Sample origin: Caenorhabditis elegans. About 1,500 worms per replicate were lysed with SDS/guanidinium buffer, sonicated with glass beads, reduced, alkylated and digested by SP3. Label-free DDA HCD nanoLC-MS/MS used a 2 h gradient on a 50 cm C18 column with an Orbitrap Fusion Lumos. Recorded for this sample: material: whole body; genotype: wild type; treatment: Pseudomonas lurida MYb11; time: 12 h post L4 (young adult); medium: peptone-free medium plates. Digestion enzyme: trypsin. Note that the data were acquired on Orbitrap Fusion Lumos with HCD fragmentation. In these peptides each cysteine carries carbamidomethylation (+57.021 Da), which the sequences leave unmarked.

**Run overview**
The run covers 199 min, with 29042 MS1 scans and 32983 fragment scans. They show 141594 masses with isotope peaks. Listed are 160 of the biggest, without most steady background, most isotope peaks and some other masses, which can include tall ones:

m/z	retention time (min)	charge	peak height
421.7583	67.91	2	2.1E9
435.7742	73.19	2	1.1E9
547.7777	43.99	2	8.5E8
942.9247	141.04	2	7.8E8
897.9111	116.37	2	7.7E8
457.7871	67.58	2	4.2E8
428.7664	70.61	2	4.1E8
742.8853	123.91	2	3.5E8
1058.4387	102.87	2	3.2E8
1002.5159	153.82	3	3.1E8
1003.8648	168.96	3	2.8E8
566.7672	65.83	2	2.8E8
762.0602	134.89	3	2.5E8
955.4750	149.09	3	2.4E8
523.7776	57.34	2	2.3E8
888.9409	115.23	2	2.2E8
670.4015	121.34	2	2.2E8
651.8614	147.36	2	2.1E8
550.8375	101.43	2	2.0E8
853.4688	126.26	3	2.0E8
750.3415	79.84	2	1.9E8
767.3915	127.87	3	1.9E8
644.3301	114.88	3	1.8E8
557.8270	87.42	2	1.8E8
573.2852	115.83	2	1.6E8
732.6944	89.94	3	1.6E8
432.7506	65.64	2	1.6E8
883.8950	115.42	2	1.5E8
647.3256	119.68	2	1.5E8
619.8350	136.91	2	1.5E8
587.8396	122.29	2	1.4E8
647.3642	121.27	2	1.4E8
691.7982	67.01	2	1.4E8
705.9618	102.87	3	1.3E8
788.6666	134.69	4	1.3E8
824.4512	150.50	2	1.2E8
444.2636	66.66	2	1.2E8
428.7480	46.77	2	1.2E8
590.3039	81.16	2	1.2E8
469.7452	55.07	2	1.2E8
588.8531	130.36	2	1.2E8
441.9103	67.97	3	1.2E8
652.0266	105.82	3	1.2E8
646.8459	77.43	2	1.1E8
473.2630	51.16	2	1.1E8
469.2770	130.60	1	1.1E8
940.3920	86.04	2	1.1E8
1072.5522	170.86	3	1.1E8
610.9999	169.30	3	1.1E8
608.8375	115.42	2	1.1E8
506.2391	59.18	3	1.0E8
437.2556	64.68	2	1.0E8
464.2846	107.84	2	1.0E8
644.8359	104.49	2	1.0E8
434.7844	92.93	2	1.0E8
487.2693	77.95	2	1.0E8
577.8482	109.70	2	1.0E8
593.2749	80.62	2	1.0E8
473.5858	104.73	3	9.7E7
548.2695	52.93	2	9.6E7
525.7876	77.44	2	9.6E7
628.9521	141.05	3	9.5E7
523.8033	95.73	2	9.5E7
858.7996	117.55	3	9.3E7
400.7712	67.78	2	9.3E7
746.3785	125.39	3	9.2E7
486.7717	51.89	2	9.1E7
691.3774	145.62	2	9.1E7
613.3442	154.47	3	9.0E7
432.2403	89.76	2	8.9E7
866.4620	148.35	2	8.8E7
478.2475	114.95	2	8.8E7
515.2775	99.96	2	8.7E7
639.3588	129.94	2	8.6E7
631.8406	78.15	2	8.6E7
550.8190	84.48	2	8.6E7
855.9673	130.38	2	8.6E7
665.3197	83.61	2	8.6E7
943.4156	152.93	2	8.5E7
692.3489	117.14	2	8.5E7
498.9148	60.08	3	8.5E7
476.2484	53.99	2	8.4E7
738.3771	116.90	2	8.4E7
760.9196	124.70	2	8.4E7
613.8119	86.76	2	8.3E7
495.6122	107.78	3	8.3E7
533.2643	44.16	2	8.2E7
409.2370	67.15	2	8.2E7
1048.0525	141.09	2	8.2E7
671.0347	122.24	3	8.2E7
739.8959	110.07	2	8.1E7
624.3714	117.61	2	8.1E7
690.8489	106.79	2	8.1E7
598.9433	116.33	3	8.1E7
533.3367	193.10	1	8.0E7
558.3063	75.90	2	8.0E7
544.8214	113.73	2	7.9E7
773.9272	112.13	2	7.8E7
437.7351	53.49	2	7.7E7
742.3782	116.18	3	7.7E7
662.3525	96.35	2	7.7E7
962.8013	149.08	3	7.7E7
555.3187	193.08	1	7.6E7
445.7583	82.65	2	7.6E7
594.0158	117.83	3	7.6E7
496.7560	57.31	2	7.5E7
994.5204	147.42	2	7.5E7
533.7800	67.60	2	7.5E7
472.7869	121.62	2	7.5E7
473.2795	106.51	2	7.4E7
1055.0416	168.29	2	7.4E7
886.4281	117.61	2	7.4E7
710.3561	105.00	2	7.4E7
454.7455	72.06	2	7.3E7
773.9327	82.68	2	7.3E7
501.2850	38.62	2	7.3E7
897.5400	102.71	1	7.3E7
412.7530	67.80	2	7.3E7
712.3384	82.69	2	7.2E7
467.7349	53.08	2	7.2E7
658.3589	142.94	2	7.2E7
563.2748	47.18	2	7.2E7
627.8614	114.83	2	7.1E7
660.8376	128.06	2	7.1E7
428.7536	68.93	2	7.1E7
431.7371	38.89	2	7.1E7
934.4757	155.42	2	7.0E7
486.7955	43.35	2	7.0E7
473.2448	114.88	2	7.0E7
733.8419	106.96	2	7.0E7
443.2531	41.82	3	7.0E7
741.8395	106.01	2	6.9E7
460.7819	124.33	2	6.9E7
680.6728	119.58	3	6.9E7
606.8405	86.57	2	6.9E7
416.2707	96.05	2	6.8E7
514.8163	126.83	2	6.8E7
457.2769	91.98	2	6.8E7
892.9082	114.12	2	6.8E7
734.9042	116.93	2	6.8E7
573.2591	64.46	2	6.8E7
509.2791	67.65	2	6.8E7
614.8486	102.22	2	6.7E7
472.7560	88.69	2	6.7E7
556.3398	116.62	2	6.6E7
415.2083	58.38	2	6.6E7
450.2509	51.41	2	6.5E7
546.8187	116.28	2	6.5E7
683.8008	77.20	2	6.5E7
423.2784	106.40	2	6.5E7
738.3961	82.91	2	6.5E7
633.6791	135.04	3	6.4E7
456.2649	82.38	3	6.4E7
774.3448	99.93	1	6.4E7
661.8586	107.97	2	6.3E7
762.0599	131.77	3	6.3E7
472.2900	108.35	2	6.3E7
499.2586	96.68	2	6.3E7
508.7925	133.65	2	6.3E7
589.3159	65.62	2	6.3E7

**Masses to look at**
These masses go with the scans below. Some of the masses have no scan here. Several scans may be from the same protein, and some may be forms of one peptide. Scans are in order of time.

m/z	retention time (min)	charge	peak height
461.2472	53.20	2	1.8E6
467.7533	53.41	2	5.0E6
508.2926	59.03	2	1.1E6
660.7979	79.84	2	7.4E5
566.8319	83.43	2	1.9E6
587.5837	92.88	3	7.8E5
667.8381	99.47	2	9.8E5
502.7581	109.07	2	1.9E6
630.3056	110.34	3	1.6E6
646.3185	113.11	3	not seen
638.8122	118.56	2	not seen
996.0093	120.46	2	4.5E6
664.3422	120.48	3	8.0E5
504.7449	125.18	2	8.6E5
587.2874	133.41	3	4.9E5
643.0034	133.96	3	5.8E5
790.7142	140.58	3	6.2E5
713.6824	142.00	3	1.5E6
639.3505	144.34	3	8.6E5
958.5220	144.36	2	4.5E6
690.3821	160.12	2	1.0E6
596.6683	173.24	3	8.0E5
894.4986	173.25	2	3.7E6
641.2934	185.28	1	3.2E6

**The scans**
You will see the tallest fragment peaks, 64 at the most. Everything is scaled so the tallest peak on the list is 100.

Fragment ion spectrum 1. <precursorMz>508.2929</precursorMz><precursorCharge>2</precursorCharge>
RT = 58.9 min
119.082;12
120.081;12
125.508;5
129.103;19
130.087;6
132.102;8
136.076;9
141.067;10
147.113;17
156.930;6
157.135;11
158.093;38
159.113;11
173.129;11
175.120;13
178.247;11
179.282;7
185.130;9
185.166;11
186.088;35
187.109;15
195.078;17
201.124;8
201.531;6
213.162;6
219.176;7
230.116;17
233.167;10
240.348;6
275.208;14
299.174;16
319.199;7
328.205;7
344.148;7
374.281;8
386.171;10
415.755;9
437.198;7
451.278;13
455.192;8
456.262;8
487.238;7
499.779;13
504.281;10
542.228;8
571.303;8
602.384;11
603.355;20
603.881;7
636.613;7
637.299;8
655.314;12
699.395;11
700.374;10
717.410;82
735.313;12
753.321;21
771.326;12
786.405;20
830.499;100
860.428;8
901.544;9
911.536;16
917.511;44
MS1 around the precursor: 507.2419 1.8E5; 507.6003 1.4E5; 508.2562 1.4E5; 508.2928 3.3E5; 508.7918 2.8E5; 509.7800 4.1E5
Peaks accounted for: 147.11 y1, 275.21 y2, 374.28 y3, 602.38 y5, 717.41 y6, 830.50 y7, 415.76 y7(2+), 901.54 y8, 451.28 y8(2+), 186.09 b2, 299.17 b3, 129.10 y1-H2O, 130.09 y1-NH3, 699.40 y6-H2O, 700.37 y6-NH3, 158.09 a2, 499.78 parent-NH3(2+), 157.14 int. AL-CO, 185.13 int. AL, 344.15 int. DEV
Best candidate: NALDEVVKK (prob. 99%)
Source protein: Signal peptidase complex subunit 2 (spcs-2, Q9XWW1)

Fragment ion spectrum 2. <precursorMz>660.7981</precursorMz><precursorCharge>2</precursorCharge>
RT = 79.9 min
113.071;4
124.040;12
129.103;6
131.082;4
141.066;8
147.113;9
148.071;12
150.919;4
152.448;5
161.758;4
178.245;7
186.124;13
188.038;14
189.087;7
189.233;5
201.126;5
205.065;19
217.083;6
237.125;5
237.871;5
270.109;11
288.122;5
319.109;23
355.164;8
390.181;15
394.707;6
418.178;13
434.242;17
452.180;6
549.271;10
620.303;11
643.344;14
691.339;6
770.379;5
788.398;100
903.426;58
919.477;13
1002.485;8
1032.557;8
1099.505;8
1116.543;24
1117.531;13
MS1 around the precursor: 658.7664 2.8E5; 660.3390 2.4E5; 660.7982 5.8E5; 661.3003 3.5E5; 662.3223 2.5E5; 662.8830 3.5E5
Peaks accounted for: 147.11 y1, 434.24 y3, 549.27 y4, 620.30 y5, 691.34 y6, 788.40 y7, 394.71 y7(2+), 903.43 y8, 1002.49 y9, 1116.54 y10, 205.07 b2, 319.11 b3, 418.18 b4, 129.10 y1-H2O, 770.38 y7-H2O, 1099.51 y10-NH3, 141.07 b2-CH4SO, 390.18 a4, 355.16 int. DPAA
Best candidate: GM(+15.99)NVDPAADWTK (prob. 99%)
Source protein: 26S rRNA (cytosine-C(5))-methyltransferase nsun-1 (nsun-1, Q9TYV5)

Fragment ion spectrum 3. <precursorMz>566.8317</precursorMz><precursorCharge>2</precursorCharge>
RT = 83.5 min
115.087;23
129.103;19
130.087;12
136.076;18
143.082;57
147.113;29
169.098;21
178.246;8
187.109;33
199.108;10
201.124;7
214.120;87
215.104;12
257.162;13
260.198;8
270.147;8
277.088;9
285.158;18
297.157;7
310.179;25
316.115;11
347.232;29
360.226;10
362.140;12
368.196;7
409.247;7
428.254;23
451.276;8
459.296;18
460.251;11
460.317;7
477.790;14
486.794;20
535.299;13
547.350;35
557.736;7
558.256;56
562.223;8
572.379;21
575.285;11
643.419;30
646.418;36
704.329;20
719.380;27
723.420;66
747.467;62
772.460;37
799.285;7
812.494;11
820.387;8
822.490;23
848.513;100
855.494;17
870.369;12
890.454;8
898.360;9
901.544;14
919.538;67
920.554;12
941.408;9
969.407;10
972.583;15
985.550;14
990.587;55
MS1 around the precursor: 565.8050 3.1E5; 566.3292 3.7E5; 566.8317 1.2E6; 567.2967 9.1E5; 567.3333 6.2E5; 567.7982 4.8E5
Peaks accounted for: 147.11 y1, 260.20 y2, 347.23 y3, 460.32 y4, 547.35 y5, 646.42 y6, 747.47 y7, 848.51 y8, 990.59 y10, 143.08 b2, 214.12 b3, 285.16 b4, 129.10 y1-H2O, 130.09 y1-NH3, 901.54 y9-H2O, 451.28 y9-H2O(2+), 972.58 y10-H2O, 486.79 y10-H2O(2+), 368.20 b5-H2O, 115.09 a2, 257.16 a4, 169.10 int. VS-H2O, 187.11 int. VS, 201.12 int. TV
Best candidate: AAAATTVSISLK (prob. 99%)
Source protein: Serpin domain-containing protein (srp-7, A9Z1L1)
Further peaks fit a co-eluting peptide: DVM(+15.99)EAIVNVK (2+, m/z 567.30): 215.10 b2, 360.23 y3, 362.14 b3, 459.30 y4, 562.22 b5, 572.38 y5, 643.42 y6, 772.46 y7

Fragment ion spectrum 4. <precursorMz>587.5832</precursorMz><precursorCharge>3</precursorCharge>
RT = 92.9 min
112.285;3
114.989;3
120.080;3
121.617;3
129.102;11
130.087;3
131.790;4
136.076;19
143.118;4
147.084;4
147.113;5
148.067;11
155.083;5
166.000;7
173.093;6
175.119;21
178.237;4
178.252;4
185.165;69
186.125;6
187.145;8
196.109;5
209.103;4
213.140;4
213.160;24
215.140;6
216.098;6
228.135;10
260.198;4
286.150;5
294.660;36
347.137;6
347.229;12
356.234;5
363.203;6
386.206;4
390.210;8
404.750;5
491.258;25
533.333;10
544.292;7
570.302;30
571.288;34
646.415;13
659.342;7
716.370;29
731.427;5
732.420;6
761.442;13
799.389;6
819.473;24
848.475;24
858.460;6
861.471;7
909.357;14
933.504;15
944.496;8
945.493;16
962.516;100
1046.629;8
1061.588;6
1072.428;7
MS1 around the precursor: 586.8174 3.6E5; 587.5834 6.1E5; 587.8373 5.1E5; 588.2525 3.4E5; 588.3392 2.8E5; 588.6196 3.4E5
Peaks accounted for: none
Best candidate: unidentified
Several fragments fit a peptide of similar m/z: LVNSDLSVSIK (2+, m/z 587.84): 147.11 y1, 213.16 b2, 260.20 y2, 347.23 y3, 533.33 y5, 646.42 y6, 761.44 y7, 848.48 y8, 962.52 y9, 1061.59 y10

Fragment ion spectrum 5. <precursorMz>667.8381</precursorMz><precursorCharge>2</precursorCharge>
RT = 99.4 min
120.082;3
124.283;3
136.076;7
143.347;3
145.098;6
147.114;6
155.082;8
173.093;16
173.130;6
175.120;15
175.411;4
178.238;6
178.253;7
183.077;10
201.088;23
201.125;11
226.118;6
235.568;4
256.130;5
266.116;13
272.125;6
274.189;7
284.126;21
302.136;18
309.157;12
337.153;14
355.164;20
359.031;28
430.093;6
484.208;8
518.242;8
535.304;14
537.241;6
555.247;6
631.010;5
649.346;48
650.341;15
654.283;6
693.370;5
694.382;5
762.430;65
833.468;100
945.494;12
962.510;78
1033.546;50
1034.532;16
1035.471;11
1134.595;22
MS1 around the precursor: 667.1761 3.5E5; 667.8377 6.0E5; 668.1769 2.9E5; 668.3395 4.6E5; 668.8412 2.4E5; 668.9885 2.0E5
Peaks accounted for: 175.12 y1, 274.19 y2, 535.30 y4, 649.35 y5, 762.43 y6, 833.47 y7, 962.51 y8, 1033.55 y9, 1134.60 y10, 201.09 b2, 302.14 b3, 183.08 b2-H2O, 284.13 b3-H2O, 355.16 b4-H2O, 484.21 b5-H2O, 555.25 b6-H2O, 173.09 a2, 272.13 int. AEA, 120.08 imm F
Best candidate: EATAEAINNFVR (prob. 99%)
Source protein: Serpin domain-containing protein (srp-7, A9Z1L1)

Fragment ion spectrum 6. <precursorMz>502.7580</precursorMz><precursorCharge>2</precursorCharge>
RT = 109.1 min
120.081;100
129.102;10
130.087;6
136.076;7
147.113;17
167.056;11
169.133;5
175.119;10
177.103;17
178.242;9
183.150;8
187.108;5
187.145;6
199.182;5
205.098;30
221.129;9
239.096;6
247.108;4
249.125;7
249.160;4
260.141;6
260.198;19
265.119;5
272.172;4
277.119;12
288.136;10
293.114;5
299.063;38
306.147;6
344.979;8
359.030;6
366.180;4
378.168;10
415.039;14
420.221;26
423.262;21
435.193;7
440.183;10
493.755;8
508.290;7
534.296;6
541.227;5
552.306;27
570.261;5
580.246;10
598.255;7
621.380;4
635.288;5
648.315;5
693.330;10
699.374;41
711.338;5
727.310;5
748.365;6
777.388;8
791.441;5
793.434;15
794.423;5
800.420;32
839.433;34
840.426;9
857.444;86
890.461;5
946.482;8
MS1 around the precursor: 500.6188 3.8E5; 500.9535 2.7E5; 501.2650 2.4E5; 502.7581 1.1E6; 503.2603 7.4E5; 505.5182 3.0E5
Peaks accounted for: 147.11 y1, 260.20 y2, 423.26 y3, 552.31 y4, 699.37 y5, 800.42 y6, 857.44 y7, 205.10 b2, 306.15 b3, 129.10 y1-H2O, 130.09 y1-NH3, 534.30 y4-H2O, 839.43 y7-H2O, 420.22 y7-H2O(2+), 288.14 b3-H2O, 727.31 b6-H2O, 177.10 a2, 493.76 parent-H2O(2+), 221.13 int. TF-CO, 249.13 int. TF, 265.12 int. EY-CO, 277.12 int. FE, 293.11 int. EY, 378.17 int. TFE, 435.19 int. GTFE, 440.18 int. FEY, 541.23 int. TFEY, 120.08 imm F, 136.08 imm Y
Best candidate: FGTFEYLK (prob. 99%)
Source protein: Putative tricarboxylate transport protein, mitochondrial (K11H3.3, P34519)

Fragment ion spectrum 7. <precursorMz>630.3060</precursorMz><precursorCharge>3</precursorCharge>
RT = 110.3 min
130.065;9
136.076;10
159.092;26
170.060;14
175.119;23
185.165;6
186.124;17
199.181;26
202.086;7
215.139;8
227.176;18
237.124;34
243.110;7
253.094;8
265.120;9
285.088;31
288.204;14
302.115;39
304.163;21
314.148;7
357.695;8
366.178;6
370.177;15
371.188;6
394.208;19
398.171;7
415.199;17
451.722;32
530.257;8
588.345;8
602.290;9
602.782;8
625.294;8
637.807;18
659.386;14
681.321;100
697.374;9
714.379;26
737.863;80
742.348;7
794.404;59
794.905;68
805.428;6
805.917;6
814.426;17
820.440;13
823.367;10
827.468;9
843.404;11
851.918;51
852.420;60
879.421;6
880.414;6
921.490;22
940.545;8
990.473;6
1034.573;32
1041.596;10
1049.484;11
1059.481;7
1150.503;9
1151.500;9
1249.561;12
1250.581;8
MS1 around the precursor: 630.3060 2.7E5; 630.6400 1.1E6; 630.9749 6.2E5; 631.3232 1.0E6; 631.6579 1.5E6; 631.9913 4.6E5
Peaks accounted for: 175.12 y1, 304.16 y2, 530.26 y4, 394.21 y6(2+), 451.72 y7(2+), 602.29 y10(2+), 637.81 y11(2+), 681.32 y12(2+), 737.86 y13(2+), 794.40 y14(2+), 851.92 y15(2+), 302.12 b2, 415.20 b3, 843.40 y15-NH3(2+), 199.18 int. II-CO, 227.18 int. II, 159.09 imm W, 794.91 y14(2+) M+1, 852.42 y15(2+) M+1
Best candidate: WDIISASVDDRTPEER (prob. 99%)
Source protein: Glutamate--cysteine ligase (gcs-1, Q20117)

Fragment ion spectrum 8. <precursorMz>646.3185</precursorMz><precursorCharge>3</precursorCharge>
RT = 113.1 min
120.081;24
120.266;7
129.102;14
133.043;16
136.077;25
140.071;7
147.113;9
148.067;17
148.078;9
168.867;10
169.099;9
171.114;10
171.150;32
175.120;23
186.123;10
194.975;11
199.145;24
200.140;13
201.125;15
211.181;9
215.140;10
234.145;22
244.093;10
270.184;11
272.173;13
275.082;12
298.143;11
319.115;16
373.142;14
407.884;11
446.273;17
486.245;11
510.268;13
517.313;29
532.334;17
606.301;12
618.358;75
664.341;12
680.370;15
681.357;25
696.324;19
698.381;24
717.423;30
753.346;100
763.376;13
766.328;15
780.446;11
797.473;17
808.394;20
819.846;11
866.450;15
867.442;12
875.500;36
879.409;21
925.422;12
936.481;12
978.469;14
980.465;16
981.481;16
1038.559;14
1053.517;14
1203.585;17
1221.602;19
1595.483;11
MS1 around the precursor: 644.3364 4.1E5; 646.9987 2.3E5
Peaks accounted for: 147.11 y1, 234.15 y2, 696.32 y6, 753.35 y7, 980.47 y9, 171.11 b2, 270.18 b3, 698.38 b7, 129.10 y1-H2O, 680.37 b7-H2O, 681.36 b7-NH3, 1053.52 b10-H2O, 244.09 int. GGE, 120.08 imm F, 133.04 imm C(cam)
Best candidate: LGVNNTVVCNLGGEEFSK (prob. 90%)
Source protein: 26S rRNA (cytosine-C(5))-methyltransferase nsun-1 (nsun-1, Q9TYV5)

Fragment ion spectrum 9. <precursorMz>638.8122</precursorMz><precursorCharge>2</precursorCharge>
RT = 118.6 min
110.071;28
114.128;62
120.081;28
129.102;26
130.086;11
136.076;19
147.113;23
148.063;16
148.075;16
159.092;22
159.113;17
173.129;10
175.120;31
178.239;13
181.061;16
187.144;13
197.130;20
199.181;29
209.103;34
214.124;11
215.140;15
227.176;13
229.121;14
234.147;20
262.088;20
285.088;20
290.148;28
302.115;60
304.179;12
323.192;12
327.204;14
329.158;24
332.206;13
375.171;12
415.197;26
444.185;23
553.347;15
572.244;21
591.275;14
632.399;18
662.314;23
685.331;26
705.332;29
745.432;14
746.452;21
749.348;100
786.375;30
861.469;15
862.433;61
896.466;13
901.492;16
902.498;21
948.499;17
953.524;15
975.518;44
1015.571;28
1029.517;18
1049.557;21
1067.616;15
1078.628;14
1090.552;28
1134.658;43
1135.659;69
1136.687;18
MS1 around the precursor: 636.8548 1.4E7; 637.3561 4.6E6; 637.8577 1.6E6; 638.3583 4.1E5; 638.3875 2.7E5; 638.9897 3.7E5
Against scan 7, the neutral mass is about 612.29 Da lighter. The peaks in common include scan 7's b2, b3 and y1.
Peaks accounted for: 175.12 y1, 290.15 y2, 591.28 y5, 662.31 y6, 749.35 y7, 862.43 y8, 975.52 y9, 1090.55 y10, 302.12 b2, 415.20 b3, 159.09 imm W
Best candidate: WDIISASVDDR (prob. 99%)
Source protein: Glutamate--cysteine ligase (gcs-1, Q20117)

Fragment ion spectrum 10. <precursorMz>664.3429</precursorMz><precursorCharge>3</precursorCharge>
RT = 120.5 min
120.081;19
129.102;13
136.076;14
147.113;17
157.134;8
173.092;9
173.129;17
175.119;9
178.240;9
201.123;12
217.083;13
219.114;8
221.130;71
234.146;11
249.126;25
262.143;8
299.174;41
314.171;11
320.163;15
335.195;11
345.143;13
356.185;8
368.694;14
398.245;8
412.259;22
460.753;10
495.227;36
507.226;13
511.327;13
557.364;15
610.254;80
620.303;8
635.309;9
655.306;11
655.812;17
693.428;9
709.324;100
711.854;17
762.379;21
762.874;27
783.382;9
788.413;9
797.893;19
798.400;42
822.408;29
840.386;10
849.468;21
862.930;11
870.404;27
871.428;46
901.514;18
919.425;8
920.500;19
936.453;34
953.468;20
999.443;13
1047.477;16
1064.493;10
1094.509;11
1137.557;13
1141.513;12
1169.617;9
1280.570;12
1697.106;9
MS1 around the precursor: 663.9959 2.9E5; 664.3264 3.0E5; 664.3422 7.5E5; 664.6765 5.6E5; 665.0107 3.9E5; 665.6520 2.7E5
Peaks accounted for: 147.11 y1, 335.20 y3, 495.23 y4, 610.25 y5, 709.32 y6, 822.41 y7, 936.45 y8, 299.17 b3, 412.26 b4, 511.33 b5, 1169.62 b11, 129.10 y1-H2O, 919.43 y8-NH3, 1047.48 y9-NH3, 693.43 b7-H2O, 345.14 int. SEQ, 398.25 int. GQLV
Best candidate: LGQLVSLSEQNLVDCSTK (prob. 99%)
Source protein: Cathepsin L-like (cpl-1, O45734)

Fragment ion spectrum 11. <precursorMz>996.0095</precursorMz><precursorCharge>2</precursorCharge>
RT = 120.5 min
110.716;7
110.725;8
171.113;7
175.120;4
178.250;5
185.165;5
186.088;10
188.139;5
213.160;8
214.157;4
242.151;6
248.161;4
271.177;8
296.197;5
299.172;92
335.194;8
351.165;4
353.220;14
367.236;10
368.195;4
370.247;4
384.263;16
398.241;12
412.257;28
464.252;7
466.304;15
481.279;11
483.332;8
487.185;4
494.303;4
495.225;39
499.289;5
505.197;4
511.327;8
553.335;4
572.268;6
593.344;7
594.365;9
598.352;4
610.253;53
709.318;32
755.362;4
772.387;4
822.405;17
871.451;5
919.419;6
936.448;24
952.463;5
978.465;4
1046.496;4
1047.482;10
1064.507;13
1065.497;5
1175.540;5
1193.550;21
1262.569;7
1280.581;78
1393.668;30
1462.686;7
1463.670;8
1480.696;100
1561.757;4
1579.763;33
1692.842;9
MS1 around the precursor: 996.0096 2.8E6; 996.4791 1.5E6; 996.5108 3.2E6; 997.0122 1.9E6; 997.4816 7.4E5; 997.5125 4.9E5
Same neutral mass as scan 10, in a different charge state and at about the same time. Shared peaks include that scan's b4, b5, y3, y4, y5, y6, y7 and y8.
Peaks accounted for: 248.16 y2, 335.19 y3, 495.23 y4, 610.25 y5, 709.32 y6, 822.41 y7, 936.45 y8, 1064.51 y9, 1193.55 y10, 1280.58 y11, 1393.67 y12, 1480.70 y13, 1579.76 y14, 1692.84 y15, 171.11 b2, 299.17 b3, 412.26 b4, 511.33 b5, 598.35 b6, 919.42 y8-NH3, 1046.50 y9-H2O, 1047.48 y9-NH3, 1175.54 y10-H2O, 1262.57 y11-H2O, 1462.69 y13-H2O, 1463.67 y13-NH3, 1561.76 y14-H2O, 494.30 b5-NH3, 271.18 a3, 384.26 a4, 483.33 a5, 185.17 int. LV-CO, 186.09 int. GQ, 213.16 int. LV, 214.16 int. QL-CO, 242.15 int. QL, 398.24 int. GQLV
Best candidate: LGQLVSLSEQNLVDCSTK (prob. 99%)
Source protein: Cathepsin L-like (cpl-1, O45734)

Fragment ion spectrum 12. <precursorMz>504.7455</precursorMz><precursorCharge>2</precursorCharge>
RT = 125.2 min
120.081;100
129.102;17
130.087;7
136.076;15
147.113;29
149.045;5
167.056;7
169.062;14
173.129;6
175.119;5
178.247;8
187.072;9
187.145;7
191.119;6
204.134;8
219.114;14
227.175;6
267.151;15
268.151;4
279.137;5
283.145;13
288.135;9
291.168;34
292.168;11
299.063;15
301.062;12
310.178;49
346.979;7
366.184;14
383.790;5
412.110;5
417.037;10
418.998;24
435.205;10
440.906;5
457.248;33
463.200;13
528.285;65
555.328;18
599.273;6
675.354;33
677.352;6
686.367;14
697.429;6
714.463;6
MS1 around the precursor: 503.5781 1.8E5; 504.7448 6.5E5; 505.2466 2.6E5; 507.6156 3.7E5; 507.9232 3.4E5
Peaks accounted for: 147.11 y1, 310.18 y2, 457.25 y3, 528.29 y4, 675.35 y5, 187.07 b2, 129.10 y1-H2O, 130.09 y1-NH3, 292.17 y2-H2O, 169.06 b2-H2O, 463.20 b4-H2O, 191.12 int. FA-CO, 219.11 int. FA, 366.18 int. FFA, 120.08 imm F, 136.08 imm Y
Best candidate: EGFFAFYK (prob. 99%)
Source protein: Putative tricarboxylate transport protein, mitochondrial (K11H3.3, P34519)

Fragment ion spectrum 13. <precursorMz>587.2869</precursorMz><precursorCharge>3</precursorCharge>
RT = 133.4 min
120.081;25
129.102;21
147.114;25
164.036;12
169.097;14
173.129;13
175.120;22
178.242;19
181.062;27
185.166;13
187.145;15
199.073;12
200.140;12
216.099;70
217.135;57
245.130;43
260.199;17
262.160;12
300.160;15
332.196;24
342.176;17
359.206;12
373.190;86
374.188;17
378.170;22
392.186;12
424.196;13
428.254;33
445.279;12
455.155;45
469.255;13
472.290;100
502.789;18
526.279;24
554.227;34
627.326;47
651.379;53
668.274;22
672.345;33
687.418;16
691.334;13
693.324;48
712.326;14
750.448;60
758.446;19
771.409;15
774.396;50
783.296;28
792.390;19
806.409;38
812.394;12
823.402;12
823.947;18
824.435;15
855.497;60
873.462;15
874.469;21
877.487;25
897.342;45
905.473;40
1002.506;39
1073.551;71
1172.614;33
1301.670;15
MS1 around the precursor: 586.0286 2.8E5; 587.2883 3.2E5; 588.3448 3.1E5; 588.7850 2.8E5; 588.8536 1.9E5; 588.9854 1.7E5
Peaks accounted for: 147.11 y1, 260.20 y2, 187.15 y3(2+), 651.38 y5, 750.45 y6, 455.16 b4, 554.23 b5, 668.27 b6, 783.30 b7, 897.34 b8, 129.10 y1-H2O
Best candidate: HDSDVNDNIVYDLLK (prob. 99%)
Source protein: Glutamate--cysteine ligase (gcs-1, Q20117)

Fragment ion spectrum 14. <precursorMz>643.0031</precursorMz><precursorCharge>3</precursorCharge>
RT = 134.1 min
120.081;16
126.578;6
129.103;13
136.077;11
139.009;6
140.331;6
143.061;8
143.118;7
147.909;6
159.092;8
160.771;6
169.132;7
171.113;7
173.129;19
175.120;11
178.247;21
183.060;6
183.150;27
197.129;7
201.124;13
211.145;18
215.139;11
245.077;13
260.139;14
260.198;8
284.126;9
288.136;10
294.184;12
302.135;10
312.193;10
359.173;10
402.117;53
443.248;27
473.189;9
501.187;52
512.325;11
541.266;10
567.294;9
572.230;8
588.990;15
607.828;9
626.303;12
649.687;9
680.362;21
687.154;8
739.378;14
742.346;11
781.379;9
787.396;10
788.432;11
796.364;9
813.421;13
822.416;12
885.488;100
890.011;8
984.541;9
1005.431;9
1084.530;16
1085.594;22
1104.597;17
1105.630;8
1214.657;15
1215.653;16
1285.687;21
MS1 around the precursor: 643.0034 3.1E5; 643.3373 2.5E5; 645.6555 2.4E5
Peaks accounted for: 260.20 y2, 788.43 y6, 885.49 y7, 443.25 y7(2+), 1085.59 y9, 1214.66 y10, 607.83 y10(2+), 1285.69 y11, 129.10 y1-H2O, 284.13 int. AET-H2O, 294.18 int. PLT-H2O, 302.14 int. AET, 312.19 int. PLT, 359.17 int. TWA, 739.38 int. PHIDYI, 136.08 imm Y, 159.09 imm W, 1215.65 y10 M+1
Best candidate: GSPLTWAETVPHIDYIK (prob. 90%)
Source protein: Glutamate--cysteine ligase (gcs-1, Q20117)

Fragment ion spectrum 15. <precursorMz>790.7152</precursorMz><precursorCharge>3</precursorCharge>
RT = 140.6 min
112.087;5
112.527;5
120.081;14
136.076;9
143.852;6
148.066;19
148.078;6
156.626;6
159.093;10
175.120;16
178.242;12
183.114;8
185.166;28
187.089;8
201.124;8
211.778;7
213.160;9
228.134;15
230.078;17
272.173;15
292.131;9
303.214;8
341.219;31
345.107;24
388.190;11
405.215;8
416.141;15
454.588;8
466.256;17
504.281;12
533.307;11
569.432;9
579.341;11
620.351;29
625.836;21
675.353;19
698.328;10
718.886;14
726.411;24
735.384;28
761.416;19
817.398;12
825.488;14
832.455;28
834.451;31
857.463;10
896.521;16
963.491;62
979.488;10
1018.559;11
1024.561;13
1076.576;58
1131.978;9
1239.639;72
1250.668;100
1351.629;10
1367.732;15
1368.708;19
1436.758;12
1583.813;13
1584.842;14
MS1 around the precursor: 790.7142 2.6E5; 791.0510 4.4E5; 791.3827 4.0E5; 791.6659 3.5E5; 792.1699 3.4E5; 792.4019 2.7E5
Peaks accounted for: 175.12 y1, 272.17 y2, 466.26 y4, 579.34 y5, 726.41 y6, 825.49 y7, 896.52 y8, 1024.56 y9, 1250.67 y11, 625.84 y11(2+), 1436.76 y12, 718.89 y12(2+), 1583.81 y13, 230.08 b2, 345.11 b3, 416.14 b4, 504.28 y9-NH3(2+), 112.09 imm R-NH3, 120.08 imm F, 159.09 imm W
Best candidate: NDDAANSVFWPEQAVFLGHPR (prob. 99%)
Source protein: Glutamate--cysteine ligase (gcs-1, Q20117)

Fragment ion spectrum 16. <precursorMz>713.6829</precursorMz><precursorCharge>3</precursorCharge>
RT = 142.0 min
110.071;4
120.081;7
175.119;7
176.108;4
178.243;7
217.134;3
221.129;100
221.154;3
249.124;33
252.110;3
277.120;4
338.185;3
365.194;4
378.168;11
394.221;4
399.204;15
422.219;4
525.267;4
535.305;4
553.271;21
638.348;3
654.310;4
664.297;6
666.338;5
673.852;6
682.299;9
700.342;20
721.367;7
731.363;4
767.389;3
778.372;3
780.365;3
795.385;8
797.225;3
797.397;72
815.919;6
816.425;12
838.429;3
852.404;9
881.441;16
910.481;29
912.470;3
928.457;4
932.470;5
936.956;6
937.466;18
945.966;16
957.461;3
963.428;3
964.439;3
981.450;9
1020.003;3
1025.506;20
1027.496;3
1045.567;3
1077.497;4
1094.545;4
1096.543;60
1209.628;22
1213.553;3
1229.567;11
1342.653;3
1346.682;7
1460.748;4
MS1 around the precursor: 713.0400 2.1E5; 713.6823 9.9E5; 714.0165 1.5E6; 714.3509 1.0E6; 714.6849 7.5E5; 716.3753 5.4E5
Peaks accounted for: 175.12 y1, 338.19 y2, 553.27 y4, 700.34 y5, 797.40 y6, 399.20 y6(2+), 910.48 y7, 1025.51 y8, 1096.54 y9, 1209.63 y10, 1346.68 y11, 673.85 y11(2+), 1460.75 y12, 815.92 y14(2+), 881.44 y15(2+), 945.97 y16(2+), 249.12 b2, 378.17 b3, 1229.57 b11, 1342.65 b12, 780.37 y6-NH3, 936.96 y16-H2O(2+), 221.13 a2, 252.11 int. NH, 277.12 int. FE, 365.19 int. LNH, 422.22 int. GLNH, 110.07 imm H, 120.08 imm F
Best candidate: TFEMGLNHIADLPFSQYR (prob. 99%)
Source protein: Cathepsin L-like (cpl-1, O45734)

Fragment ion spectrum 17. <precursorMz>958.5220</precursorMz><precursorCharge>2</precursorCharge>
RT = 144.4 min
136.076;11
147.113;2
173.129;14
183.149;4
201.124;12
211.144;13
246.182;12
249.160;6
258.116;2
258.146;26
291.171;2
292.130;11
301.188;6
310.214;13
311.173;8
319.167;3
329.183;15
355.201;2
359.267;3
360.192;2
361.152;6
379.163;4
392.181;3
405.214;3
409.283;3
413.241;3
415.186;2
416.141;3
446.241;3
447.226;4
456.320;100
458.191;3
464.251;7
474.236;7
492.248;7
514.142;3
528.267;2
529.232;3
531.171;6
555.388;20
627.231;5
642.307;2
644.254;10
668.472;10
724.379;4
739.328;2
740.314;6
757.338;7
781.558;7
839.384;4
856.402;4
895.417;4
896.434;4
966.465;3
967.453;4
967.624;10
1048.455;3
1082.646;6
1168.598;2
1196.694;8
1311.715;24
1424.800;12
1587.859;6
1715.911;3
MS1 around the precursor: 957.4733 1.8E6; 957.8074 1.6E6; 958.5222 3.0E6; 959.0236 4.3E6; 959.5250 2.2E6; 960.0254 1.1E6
Peaks accounted for: 147.11 y1, 246.18 y2, 359.27 y3, 456.32 y4, 555.39 y5, 668.47 y6, 781.56 y7, 967.62 y9, 1082.65 y10, 1196.69 y11, 1311.72 y12, 1424.80 y13, 1587.86 y14, 201.12 b2, 258.15 b3, 329.18 b4, 492.25 b5, 311.17 b4-H2O, 474.24 b5-H2O, 173.13 a2, 301.19 a4, 464.25 a5, 183.15 int. PL-CO, 211.14 int. PL, 292.13 int. GAY, 310.21 int. IVP, 392.18 int. YID, 405.21 int. IGAY, 409.28 int. VPLV, 413.24 int. GEII, 415.19 int. DGEI, 416.14 int. NDGE, 458.19 int. IDND, 136.08 imm Y
Best candidate: SIGAYIDNDGEIIVPLVK (prob. 99%)
Source protein: Signal peptidase complex subunit 2 (spcs-2, Q9XWW1)

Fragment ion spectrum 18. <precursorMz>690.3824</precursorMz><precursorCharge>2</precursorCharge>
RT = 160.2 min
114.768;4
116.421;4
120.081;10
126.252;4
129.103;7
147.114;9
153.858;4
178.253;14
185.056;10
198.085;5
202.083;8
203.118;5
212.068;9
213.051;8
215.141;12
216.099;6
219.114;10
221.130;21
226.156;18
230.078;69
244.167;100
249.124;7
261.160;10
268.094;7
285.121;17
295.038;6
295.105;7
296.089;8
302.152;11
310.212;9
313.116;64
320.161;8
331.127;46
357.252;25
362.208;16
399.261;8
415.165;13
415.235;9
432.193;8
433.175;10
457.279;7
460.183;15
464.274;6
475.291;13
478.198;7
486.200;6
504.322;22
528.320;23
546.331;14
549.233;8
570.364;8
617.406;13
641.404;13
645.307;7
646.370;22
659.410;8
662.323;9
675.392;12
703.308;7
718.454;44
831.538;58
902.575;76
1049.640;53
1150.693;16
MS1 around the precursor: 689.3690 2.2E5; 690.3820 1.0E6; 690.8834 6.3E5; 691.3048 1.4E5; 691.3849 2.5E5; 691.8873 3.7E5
Peaks accounted for: 147.11 y1, 244.17 y2, 357.25 y3, 504.32 y4, 617.41 y5, 718.45 y6, 831.54 y7, 902.58 y8, 1049.64 y9, 1150.69 y10, 230.08 b2, 331.13 b3, 478.20 b4, 549.23 b5, 662.32 b6, 129.10 y1-H2O, 226.16 y2-H2O, 212.07 b2-H2O, 213.05 b2-NH3, 313.12 b3-H2O, 460.18 b4-H2O, 202.08 a2, 215.14 int. LT, 216.10 int. NT, 219.11 int. FA, 221.13 int. TF-CO, 249.12 int. TF, 261.16 int. IF, 302.15 int. TFA-H2O, 320.16 int. TFA, 362.21 int. TIF, 399.26 int. ALTI, 475.29 int. LTIF, 120.08 imm F
Best candidate: DNTFALTIFLPK (prob. 99%)
Source protein: Serpin domain-containing protein (srp-7, A9Z1L1)

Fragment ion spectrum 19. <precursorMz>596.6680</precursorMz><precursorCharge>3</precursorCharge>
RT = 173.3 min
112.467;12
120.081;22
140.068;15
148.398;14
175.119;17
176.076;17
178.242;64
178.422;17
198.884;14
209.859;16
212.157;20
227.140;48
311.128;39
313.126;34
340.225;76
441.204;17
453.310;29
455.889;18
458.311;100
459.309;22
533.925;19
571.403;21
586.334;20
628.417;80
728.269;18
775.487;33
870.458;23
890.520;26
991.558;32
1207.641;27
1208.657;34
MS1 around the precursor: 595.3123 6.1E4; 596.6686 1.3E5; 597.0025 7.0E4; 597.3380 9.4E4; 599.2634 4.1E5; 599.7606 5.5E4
Peaks accounted for: 175.12 y1, 458.31 y4, 628.42 y6, 775.49 y7, 890.52 y8, 991.56 y9, 1207.64 y11, 227.14 b2, 340.23 b3, 453.31 b4, 120.08 imm F
Best candidate: (+42.01)-ALLLQSETDFGLGLLR (prob. 99%)
Source protein: Serpin domain-containing protein (srp-7, A9Z1L1)

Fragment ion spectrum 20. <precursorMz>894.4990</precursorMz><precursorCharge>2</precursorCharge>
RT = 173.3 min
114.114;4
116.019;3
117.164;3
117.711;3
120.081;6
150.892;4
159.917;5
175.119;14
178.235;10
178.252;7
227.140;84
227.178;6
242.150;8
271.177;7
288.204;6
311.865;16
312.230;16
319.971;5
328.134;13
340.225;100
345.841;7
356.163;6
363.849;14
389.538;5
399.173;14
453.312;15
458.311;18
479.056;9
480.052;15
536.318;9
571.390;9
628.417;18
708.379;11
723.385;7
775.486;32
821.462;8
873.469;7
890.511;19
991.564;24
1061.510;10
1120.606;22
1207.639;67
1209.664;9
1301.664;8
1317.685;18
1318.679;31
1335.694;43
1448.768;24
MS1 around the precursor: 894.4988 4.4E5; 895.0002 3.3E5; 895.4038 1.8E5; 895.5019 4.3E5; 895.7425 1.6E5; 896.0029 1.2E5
Same neutral mass as scan 19, in a different charge state and at about the same time. Shared peaks include scan 19's b4, y1, y4, y6, y7, y8, y9 and y11.
Peaks accounted for: 175.12 y1, 288.20 y2, 458.31 y4, 571.39 y5, 628.42 y6, 775.49 y7, 890.51 y8, 991.56 y9, 1120.61 y10, 1207.64 y11, 1335.69 y12, 1448.77 y13, 227.14 b2, 340.23 b3, 453.31 b4, 271.18 y2-NH3, 1317.69 y12-H2O, 1318.68 y12-NH3, 312.23 a3, 227.18 int. LL, 242.15 int. LQ, 120.08 imm F
Best candidate: (+42.01)-ALLLQSETDFGLGLLR (prob. 99%)
Source protein: Serpin domain-containing protein (srp-7, A9Z1L1)

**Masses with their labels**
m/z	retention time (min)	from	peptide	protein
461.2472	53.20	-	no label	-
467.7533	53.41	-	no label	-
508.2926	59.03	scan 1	NALDEVVKK	spcs-2
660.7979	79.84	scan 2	GM(+15.99)NVDPAADWTK	nsun-1
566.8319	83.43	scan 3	AAAATTVSISLK	srp-7
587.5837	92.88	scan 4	no label	-
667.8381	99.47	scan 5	EATAEAINNFVR	srp-7
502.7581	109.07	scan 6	FGTFEYLK	K11H3.3
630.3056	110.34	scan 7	WDIISASVDDRTPEER	gcs-1
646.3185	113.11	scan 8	LGVNNTVVCNLGGEEFSK	nsun-1
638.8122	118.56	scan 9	WDIISASVDDR	gcs-1
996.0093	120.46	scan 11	LGQLVSLSEQNLVDCSTK	cpl-1
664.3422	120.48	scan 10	LGQLVSLSEQNLVDCSTK	cpl-1
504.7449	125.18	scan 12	EGFFAFYK	K11H3.3
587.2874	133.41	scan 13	HDSDVNDNIVYDLLK	gcs-1
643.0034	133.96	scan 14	GSPLTWAETVPHIDYIK	gcs-1
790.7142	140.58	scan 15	NDDAANSVFWPEQAVFLGHPR	gcs-1
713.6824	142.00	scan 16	TFEMGLNHIADLPFSQYR	cpl-1
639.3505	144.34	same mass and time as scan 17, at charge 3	SIGAYIDNDGEIIVPLVK	spcs-2
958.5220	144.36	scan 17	SIGAYIDNDGEIIVPLVK	spcs-2
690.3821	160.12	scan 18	DNTFALTIFLPK	srp-7
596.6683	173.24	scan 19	(+42.01)-ALLLQSETDFGLGLLR	srp-7
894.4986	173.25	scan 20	(+42.01)-ALLLQSETDFGLGLLR	srp-7
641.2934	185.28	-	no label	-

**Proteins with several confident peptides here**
- Scans 1 and 17: 2 peptides of Signal peptidase complex subunit 2 (spcs-2, Q9XWW1). These scans cover residues 19-27 and 148-165 of its 180 residues.
- Scans 2 and 8: 2 peptides of 26S rRNA (cytosine-C(5))-methyltransferase nsun-1 (nsun-1, Q9TYV5). These scans cover residues 253-264 and 353-370 of its 664 residues.
- Scans 3, 5, 18, 19 and 20: 4 peptides of Serpin domain-containing protein (srp-7, A9Z1L1). These scans cover residues 9-24, 130-141, 226-237 and 327-338 of its 373 residues.
- Scans 6 and 12: 2 peptides of Putative tricarboxylate transport protein, mitochondrial (K11H3.3, P34519). These scans cover residues 102-109 and 270-277 of its 312 residues.
- Scans 7, 9, 13, 14 and 15: 5 peptides of Glutamate--cysteine ligase (gcs-1, Q20117). These scans cover residues 7-23, 168-188, 302-317 and 593-607 of its 654 residues.
- Scans 10, 11 and 16: 2 peptides of Cathepsin L-like (cpl-1, O45734). These scans cover residues 75-92 and 161-178 of its 337 residues.